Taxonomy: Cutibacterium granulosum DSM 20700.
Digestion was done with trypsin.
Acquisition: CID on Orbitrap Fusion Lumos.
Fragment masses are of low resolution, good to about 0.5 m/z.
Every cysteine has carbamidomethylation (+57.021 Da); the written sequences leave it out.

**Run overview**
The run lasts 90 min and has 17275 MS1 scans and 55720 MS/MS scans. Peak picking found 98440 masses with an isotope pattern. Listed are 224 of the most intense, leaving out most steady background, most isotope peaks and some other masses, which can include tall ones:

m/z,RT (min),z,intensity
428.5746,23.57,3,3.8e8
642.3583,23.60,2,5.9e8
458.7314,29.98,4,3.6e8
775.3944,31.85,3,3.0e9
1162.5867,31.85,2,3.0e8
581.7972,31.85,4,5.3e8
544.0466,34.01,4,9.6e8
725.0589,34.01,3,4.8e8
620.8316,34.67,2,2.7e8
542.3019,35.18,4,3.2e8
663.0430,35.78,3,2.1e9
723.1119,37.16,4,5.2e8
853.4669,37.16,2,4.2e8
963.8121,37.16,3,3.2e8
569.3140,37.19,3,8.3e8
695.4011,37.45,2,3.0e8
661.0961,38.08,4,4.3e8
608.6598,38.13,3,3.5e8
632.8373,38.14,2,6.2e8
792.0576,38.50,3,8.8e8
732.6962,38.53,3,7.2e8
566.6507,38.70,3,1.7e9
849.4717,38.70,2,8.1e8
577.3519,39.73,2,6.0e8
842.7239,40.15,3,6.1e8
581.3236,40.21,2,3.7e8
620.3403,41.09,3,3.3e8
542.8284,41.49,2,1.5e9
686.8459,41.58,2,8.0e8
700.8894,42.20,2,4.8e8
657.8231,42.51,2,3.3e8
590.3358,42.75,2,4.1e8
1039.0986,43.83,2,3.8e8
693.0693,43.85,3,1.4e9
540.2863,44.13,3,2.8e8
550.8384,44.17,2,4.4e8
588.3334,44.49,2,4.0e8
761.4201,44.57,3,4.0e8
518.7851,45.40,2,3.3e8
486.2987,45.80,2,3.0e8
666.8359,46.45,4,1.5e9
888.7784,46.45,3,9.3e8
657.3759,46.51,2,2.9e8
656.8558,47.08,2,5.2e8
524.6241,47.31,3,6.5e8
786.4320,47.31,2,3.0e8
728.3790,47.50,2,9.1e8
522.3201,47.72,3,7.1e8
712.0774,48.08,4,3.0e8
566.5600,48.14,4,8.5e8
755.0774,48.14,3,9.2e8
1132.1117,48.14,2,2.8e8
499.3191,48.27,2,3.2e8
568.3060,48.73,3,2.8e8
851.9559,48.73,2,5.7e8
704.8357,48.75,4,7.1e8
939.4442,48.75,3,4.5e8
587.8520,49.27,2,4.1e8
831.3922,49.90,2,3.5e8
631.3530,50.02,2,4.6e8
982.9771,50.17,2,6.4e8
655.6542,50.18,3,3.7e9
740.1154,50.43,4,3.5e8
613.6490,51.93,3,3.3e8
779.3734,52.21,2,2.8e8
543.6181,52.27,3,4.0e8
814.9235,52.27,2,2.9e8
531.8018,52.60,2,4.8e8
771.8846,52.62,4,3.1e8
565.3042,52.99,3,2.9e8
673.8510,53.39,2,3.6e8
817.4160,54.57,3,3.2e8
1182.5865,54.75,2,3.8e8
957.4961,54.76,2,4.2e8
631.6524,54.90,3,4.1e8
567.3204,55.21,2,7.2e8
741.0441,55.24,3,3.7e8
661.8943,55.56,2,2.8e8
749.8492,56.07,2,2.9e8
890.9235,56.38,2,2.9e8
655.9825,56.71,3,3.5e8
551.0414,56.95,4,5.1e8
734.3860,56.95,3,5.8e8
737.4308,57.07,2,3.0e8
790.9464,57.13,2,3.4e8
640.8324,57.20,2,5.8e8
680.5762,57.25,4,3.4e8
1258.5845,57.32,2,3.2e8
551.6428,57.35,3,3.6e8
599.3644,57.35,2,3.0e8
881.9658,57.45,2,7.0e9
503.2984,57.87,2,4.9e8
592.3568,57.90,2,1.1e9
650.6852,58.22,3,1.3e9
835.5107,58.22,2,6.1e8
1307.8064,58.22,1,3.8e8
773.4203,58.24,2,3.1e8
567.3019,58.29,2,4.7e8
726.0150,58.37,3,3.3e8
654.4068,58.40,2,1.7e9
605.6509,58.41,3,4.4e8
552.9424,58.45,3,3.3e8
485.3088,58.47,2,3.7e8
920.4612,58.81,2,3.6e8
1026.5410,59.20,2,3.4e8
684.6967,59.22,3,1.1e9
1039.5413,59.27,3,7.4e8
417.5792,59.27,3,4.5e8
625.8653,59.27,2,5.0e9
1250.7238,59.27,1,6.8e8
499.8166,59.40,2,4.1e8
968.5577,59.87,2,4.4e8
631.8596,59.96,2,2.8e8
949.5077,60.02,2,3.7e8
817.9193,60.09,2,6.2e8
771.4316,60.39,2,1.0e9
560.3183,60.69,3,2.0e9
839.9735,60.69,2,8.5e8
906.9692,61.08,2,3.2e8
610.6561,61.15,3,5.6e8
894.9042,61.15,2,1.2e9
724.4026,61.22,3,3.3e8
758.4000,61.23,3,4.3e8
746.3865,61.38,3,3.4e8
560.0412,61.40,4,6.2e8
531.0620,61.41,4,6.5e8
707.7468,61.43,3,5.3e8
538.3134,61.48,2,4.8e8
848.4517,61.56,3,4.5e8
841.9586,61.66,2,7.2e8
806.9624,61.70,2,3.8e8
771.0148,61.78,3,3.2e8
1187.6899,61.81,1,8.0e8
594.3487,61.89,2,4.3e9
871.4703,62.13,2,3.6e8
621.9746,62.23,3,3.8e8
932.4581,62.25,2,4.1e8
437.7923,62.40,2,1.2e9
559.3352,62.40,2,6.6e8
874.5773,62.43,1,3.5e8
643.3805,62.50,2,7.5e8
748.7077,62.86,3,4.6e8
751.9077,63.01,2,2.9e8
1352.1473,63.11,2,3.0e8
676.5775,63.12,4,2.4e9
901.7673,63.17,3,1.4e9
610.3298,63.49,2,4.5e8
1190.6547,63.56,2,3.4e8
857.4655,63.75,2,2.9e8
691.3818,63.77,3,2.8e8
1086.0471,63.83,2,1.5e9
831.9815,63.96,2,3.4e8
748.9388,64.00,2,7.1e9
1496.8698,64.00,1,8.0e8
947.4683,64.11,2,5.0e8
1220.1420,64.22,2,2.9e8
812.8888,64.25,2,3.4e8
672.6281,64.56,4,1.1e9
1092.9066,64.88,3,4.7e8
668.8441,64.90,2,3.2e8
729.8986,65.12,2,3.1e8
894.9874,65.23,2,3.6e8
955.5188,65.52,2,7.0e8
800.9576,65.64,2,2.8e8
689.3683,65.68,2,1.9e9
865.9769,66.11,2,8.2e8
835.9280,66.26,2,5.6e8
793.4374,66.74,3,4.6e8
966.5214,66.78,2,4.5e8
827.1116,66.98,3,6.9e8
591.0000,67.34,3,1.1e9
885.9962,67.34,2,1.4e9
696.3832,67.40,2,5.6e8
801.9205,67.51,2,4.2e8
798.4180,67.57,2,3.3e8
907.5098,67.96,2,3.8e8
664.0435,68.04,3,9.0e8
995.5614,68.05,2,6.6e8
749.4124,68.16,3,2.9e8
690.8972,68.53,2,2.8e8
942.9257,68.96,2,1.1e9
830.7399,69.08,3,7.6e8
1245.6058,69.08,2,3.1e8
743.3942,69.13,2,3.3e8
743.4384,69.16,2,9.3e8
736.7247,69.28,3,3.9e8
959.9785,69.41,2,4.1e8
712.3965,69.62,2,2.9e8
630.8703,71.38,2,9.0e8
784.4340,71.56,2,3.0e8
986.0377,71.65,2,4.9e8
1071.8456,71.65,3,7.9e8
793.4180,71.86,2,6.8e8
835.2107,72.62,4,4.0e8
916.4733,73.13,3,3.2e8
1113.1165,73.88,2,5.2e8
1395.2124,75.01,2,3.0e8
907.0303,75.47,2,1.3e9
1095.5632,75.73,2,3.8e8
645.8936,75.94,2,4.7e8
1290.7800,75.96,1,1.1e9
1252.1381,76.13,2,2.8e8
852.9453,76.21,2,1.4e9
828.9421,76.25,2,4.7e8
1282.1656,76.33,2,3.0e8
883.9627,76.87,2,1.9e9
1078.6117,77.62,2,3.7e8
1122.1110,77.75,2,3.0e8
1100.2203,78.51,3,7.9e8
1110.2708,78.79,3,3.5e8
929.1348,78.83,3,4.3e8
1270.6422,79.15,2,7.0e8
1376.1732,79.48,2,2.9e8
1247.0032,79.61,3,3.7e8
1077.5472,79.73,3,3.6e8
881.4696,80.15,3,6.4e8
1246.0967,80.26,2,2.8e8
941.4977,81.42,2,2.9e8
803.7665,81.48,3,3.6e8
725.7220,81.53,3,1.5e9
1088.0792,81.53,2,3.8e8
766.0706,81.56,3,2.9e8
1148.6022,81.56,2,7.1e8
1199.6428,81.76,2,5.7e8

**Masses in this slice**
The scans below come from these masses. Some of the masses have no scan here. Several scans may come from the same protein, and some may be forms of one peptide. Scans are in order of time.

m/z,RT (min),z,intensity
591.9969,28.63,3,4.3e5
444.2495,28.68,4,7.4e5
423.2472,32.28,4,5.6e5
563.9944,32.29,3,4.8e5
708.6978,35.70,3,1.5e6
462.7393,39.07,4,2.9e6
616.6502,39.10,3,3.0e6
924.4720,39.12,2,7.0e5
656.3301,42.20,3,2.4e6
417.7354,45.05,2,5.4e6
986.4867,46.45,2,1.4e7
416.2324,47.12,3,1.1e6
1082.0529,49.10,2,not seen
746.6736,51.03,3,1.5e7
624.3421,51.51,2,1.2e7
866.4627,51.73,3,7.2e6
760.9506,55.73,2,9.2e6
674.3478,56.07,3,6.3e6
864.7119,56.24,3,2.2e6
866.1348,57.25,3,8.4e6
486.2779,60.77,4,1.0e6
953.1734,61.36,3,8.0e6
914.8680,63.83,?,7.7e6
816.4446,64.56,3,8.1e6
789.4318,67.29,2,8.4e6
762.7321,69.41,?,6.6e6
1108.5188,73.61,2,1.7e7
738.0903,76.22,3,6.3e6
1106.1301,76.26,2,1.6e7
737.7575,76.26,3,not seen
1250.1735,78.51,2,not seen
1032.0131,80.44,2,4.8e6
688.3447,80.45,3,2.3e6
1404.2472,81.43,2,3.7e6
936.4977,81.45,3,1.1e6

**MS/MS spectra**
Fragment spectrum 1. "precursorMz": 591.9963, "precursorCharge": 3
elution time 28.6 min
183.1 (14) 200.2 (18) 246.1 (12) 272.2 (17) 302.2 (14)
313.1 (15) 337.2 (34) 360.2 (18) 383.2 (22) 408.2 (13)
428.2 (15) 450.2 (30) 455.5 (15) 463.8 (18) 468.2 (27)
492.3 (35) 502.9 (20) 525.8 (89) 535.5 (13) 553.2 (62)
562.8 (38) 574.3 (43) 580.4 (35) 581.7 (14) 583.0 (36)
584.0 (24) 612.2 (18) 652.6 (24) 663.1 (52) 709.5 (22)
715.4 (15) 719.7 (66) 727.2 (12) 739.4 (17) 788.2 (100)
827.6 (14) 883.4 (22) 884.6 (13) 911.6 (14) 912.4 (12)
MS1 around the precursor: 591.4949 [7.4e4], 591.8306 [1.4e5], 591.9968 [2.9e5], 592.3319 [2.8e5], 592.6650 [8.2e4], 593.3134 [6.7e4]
Call: AQHLAEVVRPALEQGR
Estimated probability: 90%
From: Thymidylate kinase (tmk, U1EYS6)
Peak assignments: 183.1 b2-NH3 | 200.2 b2 | 337.2 b3 | 360.2 y3 | 450.2 b4 | 463.8 y8++ | 502.9 b9++ | 525.8 y14+++ | 562.8 y10++ | 663.1 y12++ | 719.7 y13++ | 788.2 y14++

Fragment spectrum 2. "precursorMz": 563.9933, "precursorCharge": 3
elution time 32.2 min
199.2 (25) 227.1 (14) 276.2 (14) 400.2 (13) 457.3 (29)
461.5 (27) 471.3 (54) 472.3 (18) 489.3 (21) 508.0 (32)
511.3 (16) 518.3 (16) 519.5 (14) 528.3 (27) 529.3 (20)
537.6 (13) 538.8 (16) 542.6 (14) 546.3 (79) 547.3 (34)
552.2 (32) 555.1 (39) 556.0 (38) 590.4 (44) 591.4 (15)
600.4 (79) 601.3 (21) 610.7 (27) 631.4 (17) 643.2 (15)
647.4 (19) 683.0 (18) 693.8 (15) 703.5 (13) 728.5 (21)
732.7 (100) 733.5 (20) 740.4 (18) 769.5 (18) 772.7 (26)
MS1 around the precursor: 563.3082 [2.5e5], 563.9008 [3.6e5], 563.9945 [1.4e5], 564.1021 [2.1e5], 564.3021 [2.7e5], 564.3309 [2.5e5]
Call: ILVGDRDITHVPVQK
Estimated probability: 90%
From: ABC-type quaternary amine transporter (H641_07242, U1FA11)
Peak assignments: 199.2 a2 | 227.1 b2 | 461.5 y8++ | 471.3 y4 | 472.3 y4 M+1 | 610.7 b11++ | 683.0 y12++ | 732.7 y13++ | 769.5 b7 | 772.7 b14++

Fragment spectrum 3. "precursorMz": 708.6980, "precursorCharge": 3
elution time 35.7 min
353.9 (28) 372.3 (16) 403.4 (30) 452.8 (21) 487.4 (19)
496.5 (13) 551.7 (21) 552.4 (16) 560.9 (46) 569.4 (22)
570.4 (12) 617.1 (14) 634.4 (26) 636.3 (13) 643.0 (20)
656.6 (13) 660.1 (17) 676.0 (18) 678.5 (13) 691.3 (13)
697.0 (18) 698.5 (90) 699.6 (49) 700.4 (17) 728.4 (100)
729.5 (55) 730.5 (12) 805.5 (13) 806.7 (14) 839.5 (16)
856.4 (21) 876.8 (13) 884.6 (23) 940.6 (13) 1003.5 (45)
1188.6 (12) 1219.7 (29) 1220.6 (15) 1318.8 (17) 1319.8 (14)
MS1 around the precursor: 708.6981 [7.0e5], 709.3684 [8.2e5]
Call: RIAPMHVVSEFQPSGDQPK picked at isotope +1
Estimated probability: 99%
From: UvrABC system protein B (uvrB, U1FAR9)
Peak assignments: 353.9 b6++ | 372.3 y3 | 403.4 b7++ | 452.8 b8++ | 487.4 y4 | 496.5 b9++ | 560.9 b10++ | 569.4 b5 | 634.4 b11++ | 656.6 y18+++ | 660.1 y12++ | 678.5 a6 | 698.5 b12++ | 728.4 y7 | 729.5 y7 M+1 | 805.5 b7 | 839.5 y8-NH3 | 856.4 y8 | 876.8 b16++ | 940.6 b17++ | 1003.5 y9 | 1219.7 y11 | 1220.6 y11 M+1 | 1318.8 y12 | 1319.8 y12 M+1

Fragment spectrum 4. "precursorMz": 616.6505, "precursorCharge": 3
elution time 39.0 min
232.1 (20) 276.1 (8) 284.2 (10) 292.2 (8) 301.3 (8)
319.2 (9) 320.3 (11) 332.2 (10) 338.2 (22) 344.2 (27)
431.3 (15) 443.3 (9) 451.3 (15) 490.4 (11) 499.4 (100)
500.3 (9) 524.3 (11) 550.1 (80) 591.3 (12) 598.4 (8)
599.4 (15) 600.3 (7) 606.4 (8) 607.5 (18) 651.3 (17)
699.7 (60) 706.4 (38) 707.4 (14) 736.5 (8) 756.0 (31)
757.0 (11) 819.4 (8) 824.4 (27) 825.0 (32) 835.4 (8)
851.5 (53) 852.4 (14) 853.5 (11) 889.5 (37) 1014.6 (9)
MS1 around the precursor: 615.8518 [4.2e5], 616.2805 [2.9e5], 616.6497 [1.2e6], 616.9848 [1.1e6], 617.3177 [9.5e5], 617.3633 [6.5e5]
Call: TVHIGEVDYKDTAMLR
Estimated probability: 99%
From: Small ribosomal subunit protein bS18 (rpsR, U1FDE7)
Peak assignments: 319.2 b6++ | 320.3 b3-H2O | 338.2 b3 | 451.3 b4 | 499.4 y8++ | 550.1 y14+++ | 591.3 y5 | 606.4 y10++ | 699.7 y12++ | 706.4 y6 | 707.4 y6 M+1 | 736.5 b7 | 756.0 y13++ | 824.4 y14++ | 851.5 b8 | 852.4 b8 M+1 | 1014.6 b9

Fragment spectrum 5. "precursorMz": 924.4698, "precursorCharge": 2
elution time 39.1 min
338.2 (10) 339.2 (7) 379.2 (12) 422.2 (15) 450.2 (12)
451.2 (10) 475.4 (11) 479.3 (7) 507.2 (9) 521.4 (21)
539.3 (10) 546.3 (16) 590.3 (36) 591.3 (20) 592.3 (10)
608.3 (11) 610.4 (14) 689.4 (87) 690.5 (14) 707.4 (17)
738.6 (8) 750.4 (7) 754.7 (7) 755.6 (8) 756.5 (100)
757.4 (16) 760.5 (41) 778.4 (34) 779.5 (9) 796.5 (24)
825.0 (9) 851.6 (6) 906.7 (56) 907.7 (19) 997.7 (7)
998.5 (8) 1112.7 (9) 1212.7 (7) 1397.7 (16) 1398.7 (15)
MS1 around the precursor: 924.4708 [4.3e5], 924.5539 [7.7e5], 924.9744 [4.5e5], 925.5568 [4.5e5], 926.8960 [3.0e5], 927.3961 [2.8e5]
Call: TVHIGEVDYKDTAMLR
Estimated probability: 90%
From: Small ribosomal subunit protein bS18 (rpsR, U1FDE7)
Peak assignments: 338.2 b3 | 689.4 y6-NH3 | 690.5 y6-NH3 M+1 | 851.6 b8 | 997.7 y8 | 1112.7 y9 | 1397.7 y12 | 1398.7 y12 M+1

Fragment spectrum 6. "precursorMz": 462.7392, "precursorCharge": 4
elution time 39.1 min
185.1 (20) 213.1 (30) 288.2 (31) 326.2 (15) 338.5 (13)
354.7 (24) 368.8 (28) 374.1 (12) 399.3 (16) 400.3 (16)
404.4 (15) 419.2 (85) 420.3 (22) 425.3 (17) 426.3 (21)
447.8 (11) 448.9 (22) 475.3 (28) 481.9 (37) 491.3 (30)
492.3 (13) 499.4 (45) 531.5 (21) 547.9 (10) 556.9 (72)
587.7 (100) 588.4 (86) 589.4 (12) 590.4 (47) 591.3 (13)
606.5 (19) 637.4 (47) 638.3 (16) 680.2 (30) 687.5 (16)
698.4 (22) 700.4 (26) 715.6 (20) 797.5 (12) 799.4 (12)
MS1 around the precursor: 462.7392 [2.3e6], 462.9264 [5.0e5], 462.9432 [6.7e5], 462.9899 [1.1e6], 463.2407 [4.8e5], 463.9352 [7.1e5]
Call: TVHIGEVDYKDTAMLR
Estimated probability: 99%
From: Small ribosomal subunit protein bS18 (rpsR, U1FDE7)
Peak assignments: 288.2 y2 | 368.8 b7++ | 419.2 y3 | 420.3 y3 M+1 | 426.3 b8++ | 499.4 y8++ | 556.9 y9++ | 606.5 y10++ | 637.4 b6 | 638.3 b6 M+1 | 680.2 b12++ | 715.6 b13++

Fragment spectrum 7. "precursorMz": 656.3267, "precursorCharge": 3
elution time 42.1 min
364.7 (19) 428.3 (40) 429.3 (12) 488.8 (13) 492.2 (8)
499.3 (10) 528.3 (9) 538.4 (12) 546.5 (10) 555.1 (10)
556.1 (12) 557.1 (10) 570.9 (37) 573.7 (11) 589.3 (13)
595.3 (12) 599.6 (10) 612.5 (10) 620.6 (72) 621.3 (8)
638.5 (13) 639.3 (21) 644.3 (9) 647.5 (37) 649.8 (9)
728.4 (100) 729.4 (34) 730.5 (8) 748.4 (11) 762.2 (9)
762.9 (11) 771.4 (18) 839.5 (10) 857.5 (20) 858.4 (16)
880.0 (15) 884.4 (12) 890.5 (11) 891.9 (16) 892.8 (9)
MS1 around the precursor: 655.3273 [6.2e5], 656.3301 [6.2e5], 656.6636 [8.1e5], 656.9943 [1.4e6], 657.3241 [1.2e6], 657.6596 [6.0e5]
Call: IAPMHVVSEFQPSGDQPK
Estimated probability: 90%
From: UvrABC system protein B (uvrB, U1FAR9)
Peak assignments: 620.6 b11++ | 728.4 y7 | 729.4 y7 M+1 | 748.4 b7 | 891.9 y16++

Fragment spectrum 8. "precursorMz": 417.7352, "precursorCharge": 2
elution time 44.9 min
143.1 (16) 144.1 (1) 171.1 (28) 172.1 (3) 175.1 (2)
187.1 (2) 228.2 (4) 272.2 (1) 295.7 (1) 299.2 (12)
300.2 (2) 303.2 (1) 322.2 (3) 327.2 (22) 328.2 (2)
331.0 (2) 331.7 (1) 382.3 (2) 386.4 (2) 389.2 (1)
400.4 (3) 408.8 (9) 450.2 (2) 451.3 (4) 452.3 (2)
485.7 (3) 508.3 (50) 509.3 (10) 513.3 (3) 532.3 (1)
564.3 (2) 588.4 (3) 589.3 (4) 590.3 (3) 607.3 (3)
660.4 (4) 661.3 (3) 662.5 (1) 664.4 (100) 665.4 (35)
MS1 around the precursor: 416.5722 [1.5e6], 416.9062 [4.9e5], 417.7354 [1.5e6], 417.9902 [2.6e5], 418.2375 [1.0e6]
Call: AVGVWFR
Estimated probability: 99%
From: cAMP factor (H641_03053, U1FCU7)
Peak assignments: 143.1 a2 | 171.1 b2 | 175.1 y1 | 228.2 b3 | 299.2 a4 | 322.2 y2 | 327.2 b4 | 408.8 prec-H2O++ | 508.3 y3 | 509.3 y3 M+1 | 513.3 b5 | 589.3 y4-H2O | 607.3 y4 | 660.4 b6 | 664.4 y5 | 665.4 y5 M+1

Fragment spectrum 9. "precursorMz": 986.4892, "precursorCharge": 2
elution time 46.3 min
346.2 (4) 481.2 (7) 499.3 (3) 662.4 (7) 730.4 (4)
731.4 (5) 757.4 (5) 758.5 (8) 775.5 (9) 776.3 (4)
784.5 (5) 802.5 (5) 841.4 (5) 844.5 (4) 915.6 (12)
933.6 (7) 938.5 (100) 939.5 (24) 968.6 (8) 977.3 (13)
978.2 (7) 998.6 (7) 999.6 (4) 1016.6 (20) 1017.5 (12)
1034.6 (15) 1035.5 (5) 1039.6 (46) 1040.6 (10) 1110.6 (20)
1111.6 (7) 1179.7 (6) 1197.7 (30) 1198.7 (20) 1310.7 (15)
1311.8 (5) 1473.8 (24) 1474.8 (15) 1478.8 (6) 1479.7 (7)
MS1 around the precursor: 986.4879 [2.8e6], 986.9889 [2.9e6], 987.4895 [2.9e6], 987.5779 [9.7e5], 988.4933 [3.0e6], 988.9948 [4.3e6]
Call: IGQTVYLSATPGSYETER
Estimated probability: 90%
From: UvrABC system protein B (uvrB, U1FAR9)
Peak assignments: 481.2 b5-H2O | 499.3 b5 | 662.4 b6 | 757.4 b7-H2O | 758.5 b7-NH3 | 775.5 b7 | 776.3 b7 M+1 | 784.5 y6 | 841.4 y7 | 844.5 b8-H2O | 915.6 b9-H2O | 933.6 b9 | 938.5 y8 | 939.5 y8 M+1 | 977.3 prec-H2O++ | 1016.6 b10-H2O | 1017.5 b10-H2O M+1 | 1034.6 b10 | 1035.5 b10 M+1 | 1039.6 y9 | 1040.6 y9 M+1 | 1110.6 y10 | 1111.6 y10 M+1 | 1179.7 y11-H2O | 1197.7 y11 | 1198.7 y11 M+1 | 1310.7 y12 | 1311.8 y12 M+1 | 1473.8 y13 | 1474.8 y13 M+1

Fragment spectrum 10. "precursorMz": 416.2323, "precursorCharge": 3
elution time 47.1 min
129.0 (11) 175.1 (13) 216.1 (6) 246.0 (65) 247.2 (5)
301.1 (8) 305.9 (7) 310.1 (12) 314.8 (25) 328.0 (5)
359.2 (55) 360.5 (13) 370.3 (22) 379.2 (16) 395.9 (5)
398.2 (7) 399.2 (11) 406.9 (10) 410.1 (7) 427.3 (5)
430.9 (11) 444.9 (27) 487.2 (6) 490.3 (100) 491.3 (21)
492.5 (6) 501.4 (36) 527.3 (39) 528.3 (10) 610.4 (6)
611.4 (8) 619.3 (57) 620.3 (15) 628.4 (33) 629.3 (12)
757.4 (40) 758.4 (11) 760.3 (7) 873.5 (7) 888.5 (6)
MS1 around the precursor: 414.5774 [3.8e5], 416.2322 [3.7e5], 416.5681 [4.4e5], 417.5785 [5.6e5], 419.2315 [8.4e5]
Call: KIGDITEMLAR
Estimated probability: 99%
From: UvrABC system protein B (uvrB, U1FAR9)
Peak assignments: 175.1 y1 | 246.0 y2 | 301.1 y5-H2O++ | 310.1 y5++ | 314.8 b6++ | 359.2 y3 | 370.3 b7-H2O++ | 379.2 b7++ | 444.9 b8++ | 490.3 y4 | 491.3 y4 M+1 | 501.4 b9++ | 527.3 b5 | 528.3 b5 M+1 | 610.4 b6-H2O | 611.4 b6-NH3 | 619.3 y5 | 620.3 y5 M+1 | 628.4 b6 | 629.3 b6 M+1 | 757.4 b7 | 758.4 b7 M+1 | 888.5 b8

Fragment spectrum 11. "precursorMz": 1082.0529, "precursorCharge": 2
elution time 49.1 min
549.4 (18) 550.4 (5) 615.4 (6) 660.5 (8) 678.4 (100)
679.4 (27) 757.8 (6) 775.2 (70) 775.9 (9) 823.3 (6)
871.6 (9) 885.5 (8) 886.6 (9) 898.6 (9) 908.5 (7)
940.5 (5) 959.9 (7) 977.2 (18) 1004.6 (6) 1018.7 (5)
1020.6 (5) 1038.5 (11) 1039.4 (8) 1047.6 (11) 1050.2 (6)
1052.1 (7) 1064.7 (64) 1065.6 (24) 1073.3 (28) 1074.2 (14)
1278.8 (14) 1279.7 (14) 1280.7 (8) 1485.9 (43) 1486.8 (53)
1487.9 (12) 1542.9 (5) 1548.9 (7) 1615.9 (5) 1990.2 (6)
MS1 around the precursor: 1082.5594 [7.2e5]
Call: LPSAMDNRPLKFDEFVQR
Estimated probability: 90%
From: UvrABC system protein B (uvrB, U1FAR9)
Peak assignments: 549.4 y4 | 550.4 y4 M+1 | 615.4 b6 | 660.5 y5-H2O | 678.4 y5 | 679.4 y5 M+1 | 775.2 y12++ | 885.5 b8 | 940.5 y7 | 977.2 y16++ | 1073.3 prec-H2O++ | 1278.8 y10 | 1279.7 y10 M+1 | 1485.9 b13 | 1548.9 y12

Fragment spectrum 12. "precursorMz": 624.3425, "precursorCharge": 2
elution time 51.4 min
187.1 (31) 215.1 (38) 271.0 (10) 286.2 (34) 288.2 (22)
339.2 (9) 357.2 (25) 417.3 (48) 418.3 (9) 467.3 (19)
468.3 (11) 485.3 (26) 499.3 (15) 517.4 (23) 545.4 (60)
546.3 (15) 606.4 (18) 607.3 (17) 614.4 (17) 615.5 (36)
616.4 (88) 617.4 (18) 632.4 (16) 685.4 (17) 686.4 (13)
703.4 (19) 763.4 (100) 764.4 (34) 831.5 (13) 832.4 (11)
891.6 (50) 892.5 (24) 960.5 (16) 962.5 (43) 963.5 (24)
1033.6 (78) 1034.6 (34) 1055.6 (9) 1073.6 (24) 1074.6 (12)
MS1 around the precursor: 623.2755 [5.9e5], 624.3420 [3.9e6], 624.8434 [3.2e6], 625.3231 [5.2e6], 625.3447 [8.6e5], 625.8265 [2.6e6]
Call: TLAAQFAQELR
Estimated probability: 99%
From: UvrABC system protein B (uvrB, U1FAR9)
Peak assignments: 187.1 a2 | 215.1 b2 | 286.2 b3 | 288.2 y2 | 339.2 b4-H2O | 357.2 b4 | 417.3 y3 | 418.3 y3 M+1 | 467.3 b5-H2O | 485.3 b5 | 517.4 y9++ | 545.4 y4 | 546.3 y4 M+1 | 614.4 b6-H2O | 615.5 prec-H2O++ | 616.4 y5 | 617.4 y5 M+1 | 632.4 b6 | 685.4 b7-H2O | 703.4 b7 | 763.4 y6 | 764.4 y6 M+1 | 831.5 b8 | 891.6 y7 | 892.5 y7 M+1 | 960.5 b9 | 962.5 y8 | 963.5 y8 M+1 | 1033.6 y9 | 1034.6 y9 M+1 | 1055.6 b10-H2O | 1073.6 b10 | 1074.6 b10 M+1

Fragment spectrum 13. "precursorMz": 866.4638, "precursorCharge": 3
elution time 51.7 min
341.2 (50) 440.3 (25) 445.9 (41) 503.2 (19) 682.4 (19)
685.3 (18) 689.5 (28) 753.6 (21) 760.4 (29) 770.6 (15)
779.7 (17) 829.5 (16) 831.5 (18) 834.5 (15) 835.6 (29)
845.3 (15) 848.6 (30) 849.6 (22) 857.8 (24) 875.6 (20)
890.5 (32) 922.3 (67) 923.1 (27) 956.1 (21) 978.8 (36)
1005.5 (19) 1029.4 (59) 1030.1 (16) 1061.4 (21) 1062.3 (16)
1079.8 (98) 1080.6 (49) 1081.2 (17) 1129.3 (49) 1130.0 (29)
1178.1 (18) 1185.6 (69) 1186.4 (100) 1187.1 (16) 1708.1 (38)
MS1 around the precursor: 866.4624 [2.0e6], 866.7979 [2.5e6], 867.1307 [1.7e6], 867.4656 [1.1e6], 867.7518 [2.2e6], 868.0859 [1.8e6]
Call: VQLVTTIGQTIHDSVN(deam)NFQTKPR
Estimated probability: 75%
Also possible: VQLVTTIGQTIHDSVNNFQ(deam)TKPR (5%)
Localization is not certain.
From: cAMP factor (H641_03053, U1FCU7)
Peak assignments, taking the likeliest candidate: 341.2 b3 | 440.3 b4 | 445.9 y7++ | 503.2 y8++ | 829.5 y14++ | 890.5 y7 | 922.3 y16++ | 978.8 y17++ | 1005.5 y8 | 1029.4 y18++ | 1079.8 y19++ | 1129.3 y20++ | 1185.6 y21++ | 1708.1 b16

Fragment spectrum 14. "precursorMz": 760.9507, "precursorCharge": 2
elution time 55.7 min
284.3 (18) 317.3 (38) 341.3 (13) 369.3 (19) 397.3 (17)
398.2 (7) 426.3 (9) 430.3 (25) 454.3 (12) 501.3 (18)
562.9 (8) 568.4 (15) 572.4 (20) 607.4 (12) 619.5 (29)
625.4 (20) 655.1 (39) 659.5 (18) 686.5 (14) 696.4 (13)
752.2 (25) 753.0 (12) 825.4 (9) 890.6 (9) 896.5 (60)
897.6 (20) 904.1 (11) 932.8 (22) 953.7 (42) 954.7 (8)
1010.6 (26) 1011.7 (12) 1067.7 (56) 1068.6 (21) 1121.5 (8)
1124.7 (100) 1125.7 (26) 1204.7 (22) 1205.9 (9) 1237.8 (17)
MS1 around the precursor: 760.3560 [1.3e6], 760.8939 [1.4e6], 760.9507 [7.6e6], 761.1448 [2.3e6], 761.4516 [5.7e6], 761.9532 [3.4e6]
Call: IVALGGGGPLNAAIAAR
Estimated probability: 99%
From: Shikimate kinase (aroK, U1GJ53)
Peak assignments: 284.3 b3 | 317.3 y3 | 369.3 a4 | 397.3 b4 | 426.3 a5 | 430.3 y4 | 454.3 b5 | 501.3 y5 | 562.9 y13++ | 568.4 b7 | 572.4 y6 | 607.4 b8-H2O | 619.5 y14++ | 625.4 b8 | 655.1 y15++ | 686.5 y7 | 752.2 prec-H2O++ | 896.5 y9 | 897.6 y9 M+1 | 953.7 y10 | 954.7 y10 M+1 | 1010.6 y11 | 1011.7 y11 M+1 | 1067.7 y12 | 1068.6 y12 M+1 | 1124.7 y13 | 1125.7 y13 M+1 | 1204.7 b14 | 1205.9 b14 M+1 | 1237.8 y14

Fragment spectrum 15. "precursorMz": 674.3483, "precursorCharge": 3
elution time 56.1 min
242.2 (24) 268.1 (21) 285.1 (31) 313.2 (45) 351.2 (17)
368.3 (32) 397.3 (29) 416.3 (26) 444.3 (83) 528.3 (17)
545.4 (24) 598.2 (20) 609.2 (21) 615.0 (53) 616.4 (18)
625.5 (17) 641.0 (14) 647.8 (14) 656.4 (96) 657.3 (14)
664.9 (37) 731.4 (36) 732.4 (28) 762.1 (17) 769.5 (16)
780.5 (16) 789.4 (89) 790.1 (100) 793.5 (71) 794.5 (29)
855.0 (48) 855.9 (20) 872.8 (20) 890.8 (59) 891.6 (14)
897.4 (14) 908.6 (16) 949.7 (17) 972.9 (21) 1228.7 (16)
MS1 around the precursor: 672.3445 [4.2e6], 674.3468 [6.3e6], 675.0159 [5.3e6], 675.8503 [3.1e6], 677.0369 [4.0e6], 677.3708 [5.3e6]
Call: AGLAMPDLKDTDPATIYTK
Estimated probability: 99%
From: cAMP factor (H641_03053, U1FCU7)
Peak assignments: 242.2 b3 | 313.2 b4 | 397.3 y7++ | 416.3 a5 | 444.3 b5 | 615.0 b12++ | 625.5 y5 | 656.4 b7 | 657.3 b7 M+1 | 769.5 b8 | 780.5 y14-H2O++ | 789.4 y14++ | 793.5 y7 | 794.5 y7 M+1 | 855.0 y15++ | 890.8 y16++ | 908.6 y8 | 1228.7 b12

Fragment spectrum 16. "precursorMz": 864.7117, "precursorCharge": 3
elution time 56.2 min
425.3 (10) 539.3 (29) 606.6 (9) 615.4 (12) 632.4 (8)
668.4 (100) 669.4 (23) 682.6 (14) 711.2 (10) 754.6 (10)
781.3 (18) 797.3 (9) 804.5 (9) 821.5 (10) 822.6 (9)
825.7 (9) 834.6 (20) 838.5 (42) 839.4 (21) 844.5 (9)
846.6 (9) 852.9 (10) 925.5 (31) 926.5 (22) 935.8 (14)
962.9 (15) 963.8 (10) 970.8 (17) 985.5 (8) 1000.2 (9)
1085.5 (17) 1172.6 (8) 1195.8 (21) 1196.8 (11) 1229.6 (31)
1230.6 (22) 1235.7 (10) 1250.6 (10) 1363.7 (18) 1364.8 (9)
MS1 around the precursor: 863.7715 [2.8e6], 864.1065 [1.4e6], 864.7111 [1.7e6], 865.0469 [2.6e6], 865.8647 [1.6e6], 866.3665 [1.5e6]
Call: TTYDLEMMHQIGSCSGIENYSR
Estimated probability: 99%
From: UvrABC system protein B (uvrB, U1FAR9)
Peak assignments: 425.3 y3 | 539.3 y4 | 615.4 y11++ | 668.4 y5 | 669.4 y5 M+1 | 682.6 b11++ | 711.2 b12++ | 754.6 b13++ | 781.3 y6 | 804.5 y14++ | 821.5 y7-NH3 | 834.6 b14++ | 838.5 y7 | 839.4 y7 M+1 | 925.5 y8 | 926.5 y8 M+1 | 935.8 y16++ | 962.9 b17++ | 985.5 b8 | 1000.2 y17++ | 1085.5 y9 | 1172.6 y10 | 1195.8 y20++ | 1229.6 y11 | 1230.6 y11 M+1 | 1250.6 b10 | 1363.7 b11 | 1364.8 b11 M+1

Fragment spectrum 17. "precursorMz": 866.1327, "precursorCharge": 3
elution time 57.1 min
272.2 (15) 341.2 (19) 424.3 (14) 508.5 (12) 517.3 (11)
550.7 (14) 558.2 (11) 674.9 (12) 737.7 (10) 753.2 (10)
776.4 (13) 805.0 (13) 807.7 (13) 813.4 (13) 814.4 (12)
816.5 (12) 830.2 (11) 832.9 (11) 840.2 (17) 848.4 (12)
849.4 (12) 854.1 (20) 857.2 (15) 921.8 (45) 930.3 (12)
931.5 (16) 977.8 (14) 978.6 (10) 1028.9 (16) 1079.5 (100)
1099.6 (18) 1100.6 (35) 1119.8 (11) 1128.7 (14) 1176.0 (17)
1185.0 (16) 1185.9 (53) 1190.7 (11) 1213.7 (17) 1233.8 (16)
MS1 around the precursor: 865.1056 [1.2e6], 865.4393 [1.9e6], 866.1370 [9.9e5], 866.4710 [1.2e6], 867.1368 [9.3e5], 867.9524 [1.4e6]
Call: VQLVTTIGQTIHDSVNNFQTKPR
Estimated probability: 90%
From: cAMP factor (H641_03053, U1FCU7)
Peak assignments: 272.2 y2 | 341.2 b3 | 776.4 y6 | 854.1 b16++ | 921.8 y16++ | 977.8 y17++ | 1028.9 y18++ | 1079.5 y19++ | 1128.7 y20++ | 1185.0 y21++ | 1190.7 y10

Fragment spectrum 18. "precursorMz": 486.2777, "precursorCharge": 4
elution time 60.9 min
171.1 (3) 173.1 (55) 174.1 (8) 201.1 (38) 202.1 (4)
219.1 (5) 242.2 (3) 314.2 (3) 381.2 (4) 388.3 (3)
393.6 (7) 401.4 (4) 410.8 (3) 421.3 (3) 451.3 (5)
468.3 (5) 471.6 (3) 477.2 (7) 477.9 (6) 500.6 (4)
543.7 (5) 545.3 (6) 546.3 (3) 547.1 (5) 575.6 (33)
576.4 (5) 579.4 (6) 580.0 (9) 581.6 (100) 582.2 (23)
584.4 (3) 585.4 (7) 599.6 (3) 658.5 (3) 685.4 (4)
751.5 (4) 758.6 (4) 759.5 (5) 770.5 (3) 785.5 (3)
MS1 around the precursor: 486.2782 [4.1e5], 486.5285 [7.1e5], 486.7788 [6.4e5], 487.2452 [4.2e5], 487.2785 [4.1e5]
Call: SIIKDLDGQADKLGDLLK
Estimated probability: 99%
From: cAMP factor (H641_03053, U1FCU7)
Peak assignments: 173.1 a2 | 201.1 b2 | 242.2 y2-H2O | 314.2 b3 | 545.3 y5 | 546.3 y5 M+1 | 581.6 y16+++ | 658.5 y6

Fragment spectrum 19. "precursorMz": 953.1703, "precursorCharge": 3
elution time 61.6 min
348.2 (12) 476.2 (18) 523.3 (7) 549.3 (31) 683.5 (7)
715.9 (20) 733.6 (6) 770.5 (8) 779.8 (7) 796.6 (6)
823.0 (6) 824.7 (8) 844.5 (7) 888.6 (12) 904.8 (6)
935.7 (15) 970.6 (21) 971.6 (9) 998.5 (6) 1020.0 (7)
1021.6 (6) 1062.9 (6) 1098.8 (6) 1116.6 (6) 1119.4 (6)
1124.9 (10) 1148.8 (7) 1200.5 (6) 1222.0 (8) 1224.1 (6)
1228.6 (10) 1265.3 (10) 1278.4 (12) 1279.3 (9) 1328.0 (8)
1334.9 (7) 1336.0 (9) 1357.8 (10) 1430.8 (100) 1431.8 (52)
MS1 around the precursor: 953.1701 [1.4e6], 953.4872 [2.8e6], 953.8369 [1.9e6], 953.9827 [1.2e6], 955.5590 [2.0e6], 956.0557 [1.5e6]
Call: EGLDLPEVSLVAILDADKEGFLRSDR
Estimated probability: 60%
From: UvrABC system protein B (uvrB, U1FAR9), if the peptide is right
Peak assignments: 844.5 y15-H2O++ | 1222.0 y22++ | 1336.0 y24++

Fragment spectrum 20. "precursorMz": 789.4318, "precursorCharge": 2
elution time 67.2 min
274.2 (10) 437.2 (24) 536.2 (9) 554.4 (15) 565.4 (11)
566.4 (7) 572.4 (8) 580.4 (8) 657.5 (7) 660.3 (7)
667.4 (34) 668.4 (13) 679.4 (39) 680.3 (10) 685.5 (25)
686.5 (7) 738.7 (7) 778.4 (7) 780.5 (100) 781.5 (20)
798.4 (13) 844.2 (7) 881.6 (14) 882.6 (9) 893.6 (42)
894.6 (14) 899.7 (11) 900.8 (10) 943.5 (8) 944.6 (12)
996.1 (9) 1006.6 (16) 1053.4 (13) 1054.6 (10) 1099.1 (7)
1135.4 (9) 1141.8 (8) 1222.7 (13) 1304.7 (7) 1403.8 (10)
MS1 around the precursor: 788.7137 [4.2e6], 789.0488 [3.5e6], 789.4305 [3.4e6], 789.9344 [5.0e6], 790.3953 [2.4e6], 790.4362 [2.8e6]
Call: ELLSELITNQYVR
Estimated probability: 99%
From: UvrABC system protein B (uvrB, U1FAR9)
Peak assignments: 274.2 y2 | 437.2 y3 | 554.4 b5-H2O | 565.4 y4 | 572.4 b5 | 657.5 a6 | 667.4 b6-H2O | 668.4 b6-H2O M+1 | 679.4 y5 | 680.3 y5 M+1 | 685.5 b6 | 686.5 b6 M+1 | 798.4 b7 | 881.6 b8-H2O | 882.6 b8-H2O M+1 | 893.6 y7 | 894.6 y7 M+1 | 899.7 b8 | 1006.6 y8 | 1135.4 y9 | 1141.8 b10 | 1222.7 y10 | 1304.7 b11 | 1403.8 b12

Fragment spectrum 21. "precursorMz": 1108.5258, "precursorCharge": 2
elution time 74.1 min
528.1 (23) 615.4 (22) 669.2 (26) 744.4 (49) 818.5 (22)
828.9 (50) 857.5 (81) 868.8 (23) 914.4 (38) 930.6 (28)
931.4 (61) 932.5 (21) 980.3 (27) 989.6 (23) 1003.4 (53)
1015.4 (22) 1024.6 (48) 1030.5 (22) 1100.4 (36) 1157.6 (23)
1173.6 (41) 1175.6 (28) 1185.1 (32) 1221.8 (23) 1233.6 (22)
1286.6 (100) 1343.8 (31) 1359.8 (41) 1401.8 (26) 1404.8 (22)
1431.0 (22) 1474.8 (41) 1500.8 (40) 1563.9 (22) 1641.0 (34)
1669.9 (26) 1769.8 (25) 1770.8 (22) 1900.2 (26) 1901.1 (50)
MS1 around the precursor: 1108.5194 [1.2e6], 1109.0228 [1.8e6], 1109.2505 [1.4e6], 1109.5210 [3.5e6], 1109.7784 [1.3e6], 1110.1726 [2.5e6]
Call: no confident match

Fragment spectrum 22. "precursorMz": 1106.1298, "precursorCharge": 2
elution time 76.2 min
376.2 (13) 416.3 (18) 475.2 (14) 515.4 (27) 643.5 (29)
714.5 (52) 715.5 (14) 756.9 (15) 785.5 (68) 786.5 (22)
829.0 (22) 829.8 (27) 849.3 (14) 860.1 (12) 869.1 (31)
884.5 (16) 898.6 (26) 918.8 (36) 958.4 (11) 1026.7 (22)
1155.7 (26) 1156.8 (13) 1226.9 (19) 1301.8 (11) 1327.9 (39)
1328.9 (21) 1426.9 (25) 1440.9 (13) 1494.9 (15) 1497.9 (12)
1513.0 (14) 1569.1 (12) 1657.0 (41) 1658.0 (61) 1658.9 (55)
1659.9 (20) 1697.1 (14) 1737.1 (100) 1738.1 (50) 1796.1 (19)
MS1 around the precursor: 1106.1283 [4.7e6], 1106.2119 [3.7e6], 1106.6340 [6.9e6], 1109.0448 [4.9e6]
Call: YLVVPAQLTAEQIAAQVLQR
Estimated probability: 99%
From: Thymidylate kinase (tmk, U1EYS6)
Peak assignments: 376.2 b3 | 416.3 y3 | 515.4 y4 | 643.5 y5 or b6 | 714.5 y6 | 715.5 y6 M+1 | 785.5 y7 | 786.5 y7 M+1 | 860.1 y16-H2O++ | 869.1 y16++ | 884.5 b8 | 898.6 y8 | 918.8 y17++ | 1026.7 y9 | 1155.7 y10 | 1156.8 y10 M+1 | 1226.9 y11 | 1327.9 y12 | 1328.9 y12 M+1 | 1426.9 b13 | 1440.9 y13 | 1497.9 b14 | 1569.1 y14 or b15 | 1697.1 b16 | 1737.1 y16 | 1738.1 y16 M+1 | 1796.1 b17

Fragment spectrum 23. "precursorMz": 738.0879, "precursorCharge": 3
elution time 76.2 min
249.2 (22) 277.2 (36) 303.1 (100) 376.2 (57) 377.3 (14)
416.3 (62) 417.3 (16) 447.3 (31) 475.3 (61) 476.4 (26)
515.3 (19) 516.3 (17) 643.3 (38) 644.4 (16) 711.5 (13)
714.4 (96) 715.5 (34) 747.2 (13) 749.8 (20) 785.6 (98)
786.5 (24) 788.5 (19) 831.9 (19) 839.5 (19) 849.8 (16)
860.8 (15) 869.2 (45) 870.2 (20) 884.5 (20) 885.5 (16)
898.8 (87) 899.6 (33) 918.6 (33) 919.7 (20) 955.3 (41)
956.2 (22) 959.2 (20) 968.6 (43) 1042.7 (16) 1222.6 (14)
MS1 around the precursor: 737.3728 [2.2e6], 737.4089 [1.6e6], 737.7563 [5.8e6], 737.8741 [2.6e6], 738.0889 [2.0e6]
Relative to scan 22, the neutral mass is about 1.00 Da heavier. Recurring here: scan 22's b3, b8, y3, y4 and y16++.
Call: YLVVPAQLTAEQIAAQ(deam)VLQR
Estimated probability: 65%
Also possible: YLVVPAQLTAEQIAAQVLQR picked at isotope +1 (15%); YLVVPAQLTAEQ(deam)IAAQVLQR (5%)
From: Thymidylate kinase (tmk, U1EYS6)
Peak assignments, taking the likeliest candidate: 249.2 a2 | 277.2 b2 | 303.1 y2 | 376.2 b3 | 377.3 b3 M+1 | 416.3 y3 | 417.3 y3 M+1 | 447.3 a4 | 475.3 b4 | 476.4 b4 M+1 | 515.3 y4 | 643.3 b6 | 644.4 y5 | 714.4 b13++ | 715.5 y6 | 749.8 b14++ | 785.6 y14++ | 849.8 b16++ | 869.2 y16++ | 884.5 b8 | 898.8 b17++ | 899.6 y8 | 955.3 b18++ | 968.6 y18++

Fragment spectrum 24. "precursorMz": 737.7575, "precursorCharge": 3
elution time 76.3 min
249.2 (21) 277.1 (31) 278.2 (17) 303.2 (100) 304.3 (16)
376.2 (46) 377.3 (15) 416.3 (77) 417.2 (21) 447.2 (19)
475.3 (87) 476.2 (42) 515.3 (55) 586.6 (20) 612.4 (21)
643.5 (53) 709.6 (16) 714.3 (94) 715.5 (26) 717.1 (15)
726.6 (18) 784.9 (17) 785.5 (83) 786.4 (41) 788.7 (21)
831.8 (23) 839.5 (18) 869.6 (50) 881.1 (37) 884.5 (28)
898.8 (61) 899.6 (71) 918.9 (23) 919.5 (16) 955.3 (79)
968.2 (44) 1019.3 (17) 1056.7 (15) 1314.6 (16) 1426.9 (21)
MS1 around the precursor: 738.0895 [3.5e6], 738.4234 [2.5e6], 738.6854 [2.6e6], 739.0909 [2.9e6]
The same neutral mass as scan 22, in a different charge state and at about the same time. Shared peaks include scan 22's b3, b8, b13, y3, y4, y6 and y17++.
Call: YLVVPAQLTAEQIAAQVLQR
Estimated probability: 99%
From: Thymidylate kinase (tmk, U1EYS6)
Peak assignments: 249.2 a2 | 277.1 b2 | 303.2 y2 | 376.2 b3 | 377.3 b3 M+1 | 416.3 y3 | 417.2 y3 M+1 | 475.3 b4 | 515.3 y4 | 643.5 y5 or b6 | 714.3 y6 | 715.5 y6 M+1 | 784.9 y14++ or b15++ | 884.5 b8 | 898.8 b17++ | 918.9 y17++ | 955.3 b18++ | 968.2 y18++ | 1019.3 b19++ | 1056.7 b10 | 1426.9 b13

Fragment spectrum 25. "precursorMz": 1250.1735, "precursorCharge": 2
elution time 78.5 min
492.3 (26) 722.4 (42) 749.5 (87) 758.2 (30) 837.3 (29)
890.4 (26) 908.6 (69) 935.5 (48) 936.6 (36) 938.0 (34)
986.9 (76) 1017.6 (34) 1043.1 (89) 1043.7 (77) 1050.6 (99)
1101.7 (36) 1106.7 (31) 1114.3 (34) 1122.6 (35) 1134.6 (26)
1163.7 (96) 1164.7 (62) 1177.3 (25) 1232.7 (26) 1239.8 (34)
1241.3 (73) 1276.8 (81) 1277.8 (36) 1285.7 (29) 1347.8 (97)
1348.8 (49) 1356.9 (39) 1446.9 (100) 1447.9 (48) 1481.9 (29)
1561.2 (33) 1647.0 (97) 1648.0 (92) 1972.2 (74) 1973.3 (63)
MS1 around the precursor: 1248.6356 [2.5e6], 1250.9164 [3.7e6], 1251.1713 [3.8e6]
Call: EGLDLPEVSLVAILDADKEGFLR
Estimated probability: 99%
From: UvrABC system protein B (uvrB, U1FAR9)
Peak assignments: 492.3 y4 | 749.5 y6 | 935.5 y8 | 936.6 y8 M+1 | 938.0 y17++ | 986.9 y18++ | 1043.1 y19++ | 1050.6 y9 | 1106.7 b21++ | 1134.6 b11-H2O | 1163.7 y10 | 1164.7 y10 M+1 | 1241.3 prec-H2O++ | 1276.8 y11 | 1277.8 y11 M+1 | 1347.8 y12 | 1348.8 y12 M+1 | 1446.9 y13 | 1447.9 y13 M+1 | 1647.0 y15 | 1648.0 y15 M+1 | 1972.2 y18 | 1973.3 y18 M+1

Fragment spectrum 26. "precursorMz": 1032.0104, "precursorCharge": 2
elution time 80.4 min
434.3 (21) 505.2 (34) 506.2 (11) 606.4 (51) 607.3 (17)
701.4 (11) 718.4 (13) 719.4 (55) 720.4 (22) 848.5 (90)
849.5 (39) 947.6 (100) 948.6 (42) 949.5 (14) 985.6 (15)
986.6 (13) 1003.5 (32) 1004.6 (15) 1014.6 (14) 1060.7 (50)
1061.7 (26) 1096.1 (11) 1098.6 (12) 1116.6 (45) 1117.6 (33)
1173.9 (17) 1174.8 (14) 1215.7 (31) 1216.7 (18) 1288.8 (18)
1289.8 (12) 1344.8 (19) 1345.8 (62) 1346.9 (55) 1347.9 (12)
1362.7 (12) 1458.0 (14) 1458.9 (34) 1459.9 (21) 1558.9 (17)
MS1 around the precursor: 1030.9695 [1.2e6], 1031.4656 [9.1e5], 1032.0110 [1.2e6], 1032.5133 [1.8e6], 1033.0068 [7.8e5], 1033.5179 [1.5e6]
Call: MSEQELGDLIVELTAQMR
Estimated probability: 99%
From: UvrABC system protein B (uvrB, U1FAR9)
Peak assignments: 434.3 y3 | 505.2 y4 | 506.2 y4 M+1 | 606.4 y5 | 607.3 y5 M+1 | 701.4 b6-NH3 or y6-H2O | 718.4 b6 | 719.4 y6 | 720.4 y6 M+1 | 848.5 y7 | 849.5 y7 M+1 | 947.6 y8 | 948.6 y8 M+1 | 985.6 b9-H2O | 1003.5 b9 | 1004.6 b9 M+1 | 1060.7 y9 | 1061.7 y9 M+1 | 1098.6 b10-H2O | 1116.6 b10 | 1117.6 b10 M+1 | 1173.9 y10 | 1174.8 y10 M+1 | 1215.7 b11 | 1216.7 b11 M+1 | 1288.8 y11 | 1289.8 y11 M+1 | 1344.8 b12 | 1345.8 y12 | 1346.9 y12 M+1 | 1458.9 y13 | 1459.9 y13 M+1 | 1558.9 b14

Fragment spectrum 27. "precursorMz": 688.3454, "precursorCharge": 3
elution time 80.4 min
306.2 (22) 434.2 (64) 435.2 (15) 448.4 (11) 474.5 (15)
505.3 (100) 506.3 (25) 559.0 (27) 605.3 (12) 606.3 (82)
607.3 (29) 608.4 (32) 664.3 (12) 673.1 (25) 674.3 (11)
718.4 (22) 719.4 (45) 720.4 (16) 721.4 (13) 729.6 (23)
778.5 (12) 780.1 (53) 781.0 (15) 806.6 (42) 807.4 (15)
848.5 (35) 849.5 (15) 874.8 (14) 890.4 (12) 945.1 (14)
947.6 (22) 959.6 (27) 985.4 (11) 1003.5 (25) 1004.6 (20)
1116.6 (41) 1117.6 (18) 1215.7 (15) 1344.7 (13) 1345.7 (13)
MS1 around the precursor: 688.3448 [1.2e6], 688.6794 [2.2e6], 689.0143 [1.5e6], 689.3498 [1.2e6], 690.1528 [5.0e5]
The same neutral mass as scan 26, at another charge and at about the same time. Recurring here: that scan's b12, y3, y4, y5, y6, y7, y8 and y12.
Call: MSEQELGDLIVELTAQMR
Estimated probability: 99%
From: UvrABC system protein B (uvrB, U1FAR9)
Peak assignments: 306.2 y2 | 434.2 y3 | 435.2 y3 M+1 | 474.5 y8++ | 505.3 y4 | 506.3 y4 M+1 | 559.0 b10++ | 605.3 b5 | 606.3 y5 | 607.3 y5 M+1 | 608.4 b11++ | 673.1 b12++ | 718.4 b6 | 719.4 y6 | 720.4 y6 M+1 | 729.6 b13++ | 780.1 b14++ | 806.6 b15-H2O++ | 848.5 y7 | 849.5 y7 M+1 | 890.4 b8 | 945.1 b17++ | 947.6 y8 | 1003.5 b9 | 1116.6 b10 | 1117.6 b10 M+1 | 1215.7 b11 | 1344.7 b12 | 1345.7 y12

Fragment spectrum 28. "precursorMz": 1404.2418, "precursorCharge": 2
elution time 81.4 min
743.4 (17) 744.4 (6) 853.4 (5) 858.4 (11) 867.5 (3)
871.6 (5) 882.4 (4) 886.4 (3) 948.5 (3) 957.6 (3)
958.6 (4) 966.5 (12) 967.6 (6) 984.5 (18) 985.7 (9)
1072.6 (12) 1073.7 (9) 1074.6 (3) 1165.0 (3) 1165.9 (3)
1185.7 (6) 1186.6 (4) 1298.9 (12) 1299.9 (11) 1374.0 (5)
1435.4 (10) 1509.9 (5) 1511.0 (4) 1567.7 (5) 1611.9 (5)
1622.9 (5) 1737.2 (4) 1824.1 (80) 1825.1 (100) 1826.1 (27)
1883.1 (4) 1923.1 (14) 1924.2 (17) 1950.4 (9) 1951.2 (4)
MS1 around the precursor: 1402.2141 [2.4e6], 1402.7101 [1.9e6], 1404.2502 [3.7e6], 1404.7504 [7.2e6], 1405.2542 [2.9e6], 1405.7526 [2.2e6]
Call: LAGWATDGLVPDLTVLLDVDPVTAAER
Estimated probability: 90%
From: Thymidylate kinase (tmk, U1EYS6)
Peak assignments: 743.4 y7 | 858.4 y8 | 867.5 b9-H2O | 957.6 y9 | 966.5 b10-H2O | 984.5 b10 | 985.7 b10 M+1 | 1072.6 y10 | 1073.7 y10 M+1 | 1185.7 y11 | 1186.6 y11 M+1 | 1298.9 y12 | 1299.9 y12 M+1 | 1509.9 b15 | 1511.0 b15 M+1 | 1611.9 y15 | 1622.9 b16 | 1824.1 y17 | 1825.1 y17 M+1 | 1923.1 y18 | 1924.2 y18 M+1

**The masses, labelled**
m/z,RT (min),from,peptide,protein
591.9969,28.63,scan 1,AQHLAEVVRPALEQGR,tmk
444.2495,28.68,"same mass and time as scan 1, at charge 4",AQHLAEVVRPALEQGR,tmk
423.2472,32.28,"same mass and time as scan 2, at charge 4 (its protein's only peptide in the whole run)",ILVGDRDITHVPVQK,ABC-type quaternary amine transporter (U1FA11) (rests on one peptide)
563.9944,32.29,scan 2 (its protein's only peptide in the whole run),ILVGDRDITHVPVQK,ABC-type quaternary amine transporter (U1FA11) (rests on one peptide)
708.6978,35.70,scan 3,RIAPMHVVSEFQPSGDQPK picked at isotope +1,uvrB
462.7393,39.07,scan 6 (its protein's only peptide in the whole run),TVHIGEVDYKDTAMLR,rpsR (rests on one peptide)
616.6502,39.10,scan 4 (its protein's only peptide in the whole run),TVHIGEVDYKDTAMLR,rpsR (rests on one peptide)
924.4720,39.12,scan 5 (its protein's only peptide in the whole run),TVHIGEVDYKDTAMLR,rpsR (rests on one peptide)
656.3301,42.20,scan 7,IAPMHVVSEFQPSGDQPK,uvrB
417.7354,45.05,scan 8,AVGVWFR,cAMP factor (U1FCU7)
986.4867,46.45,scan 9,IGQTVYLSATPGSYETER,uvrB
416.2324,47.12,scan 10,KIGDITEMLAR,uvrB
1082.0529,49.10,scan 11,LPSAMDNRPLKFDEFVQR,uvrB
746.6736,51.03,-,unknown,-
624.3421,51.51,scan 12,TLAAQFAQELR,uvrB
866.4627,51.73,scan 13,VQLVTTIGQTIHDSVN(deam)NFQTKPR (site uncertain),cAMP factor (U1FCU7)
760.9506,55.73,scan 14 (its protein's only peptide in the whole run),IVALGGGGPLNAAIAAR,aroK (rests on one peptide)
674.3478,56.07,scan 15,AGLAMPDLKDTDPATIYTK,cAMP factor (U1FCU7)
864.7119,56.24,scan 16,TTYDLEMMHQIGSCSGIENYSR,uvrB
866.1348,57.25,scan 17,VQLVTTIGQTIHDSVNNFQTKPR,cAMP factor (U1FCU7)
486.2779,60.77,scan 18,SIIKDLDGQADKLGDLLK,cAMP factor (U1FCU7)
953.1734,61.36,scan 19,EGLDLPEVSLVAILDADKEGFLRSDR (uncertain),"uvrB, if the peptide is right"
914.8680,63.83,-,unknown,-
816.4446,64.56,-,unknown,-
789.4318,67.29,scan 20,ELLSELITNQYVR,uvrB
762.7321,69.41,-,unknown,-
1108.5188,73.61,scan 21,unknown,-
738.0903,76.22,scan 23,YLVVPAQLTAEQIAAQ(deam)VLQR (modification uncertain),tmk
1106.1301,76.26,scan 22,YLVVPAQLTAEQIAAQVLQR,tmk
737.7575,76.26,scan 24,YLVVPAQLTAEQIAAQVLQR,tmk
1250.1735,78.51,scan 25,EGLDLPEVSLVAILDADKEGFLR,uvrB
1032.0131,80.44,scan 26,MSEQELGDLIVELTAQMR,uvrB
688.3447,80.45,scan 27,MSEQELGDLIVELTAQMR,uvrB
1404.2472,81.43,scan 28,LAGWATDGLVPDLTVLLDVDPVTAAER,tmk
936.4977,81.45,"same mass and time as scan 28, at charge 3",LAGWATDGLVPDLTVLLDVDPVTAAER,tmk

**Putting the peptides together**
- Scans 1, 22, 23, 24 and 28: 3 peptides of Thymidylate kinase (tmk, U1EYS6). These scans cover residues 105-120, 149-175 and 208-227 of its 268 residues.
- Scans 3, 7, 9, 10, 11, 12, 16, 20, 25, 26 and 27: 10 peptides of UvrABC system protein B (uvrB, U1FAR9). These scans cover residues 10-28, 77-87, 180-192, 298-319, 376-411, 515-537, 599-609 and 649-666 of its 699 residues. Scan 19 may belong here too.
- Scans 8, 13, 15, 17 and 18: 4 peptides of cAMP factor (H641_03053, U1FCU7). These scans cover residues 48-65, 110-132, 172-190 and 227-233 of its 272 residues.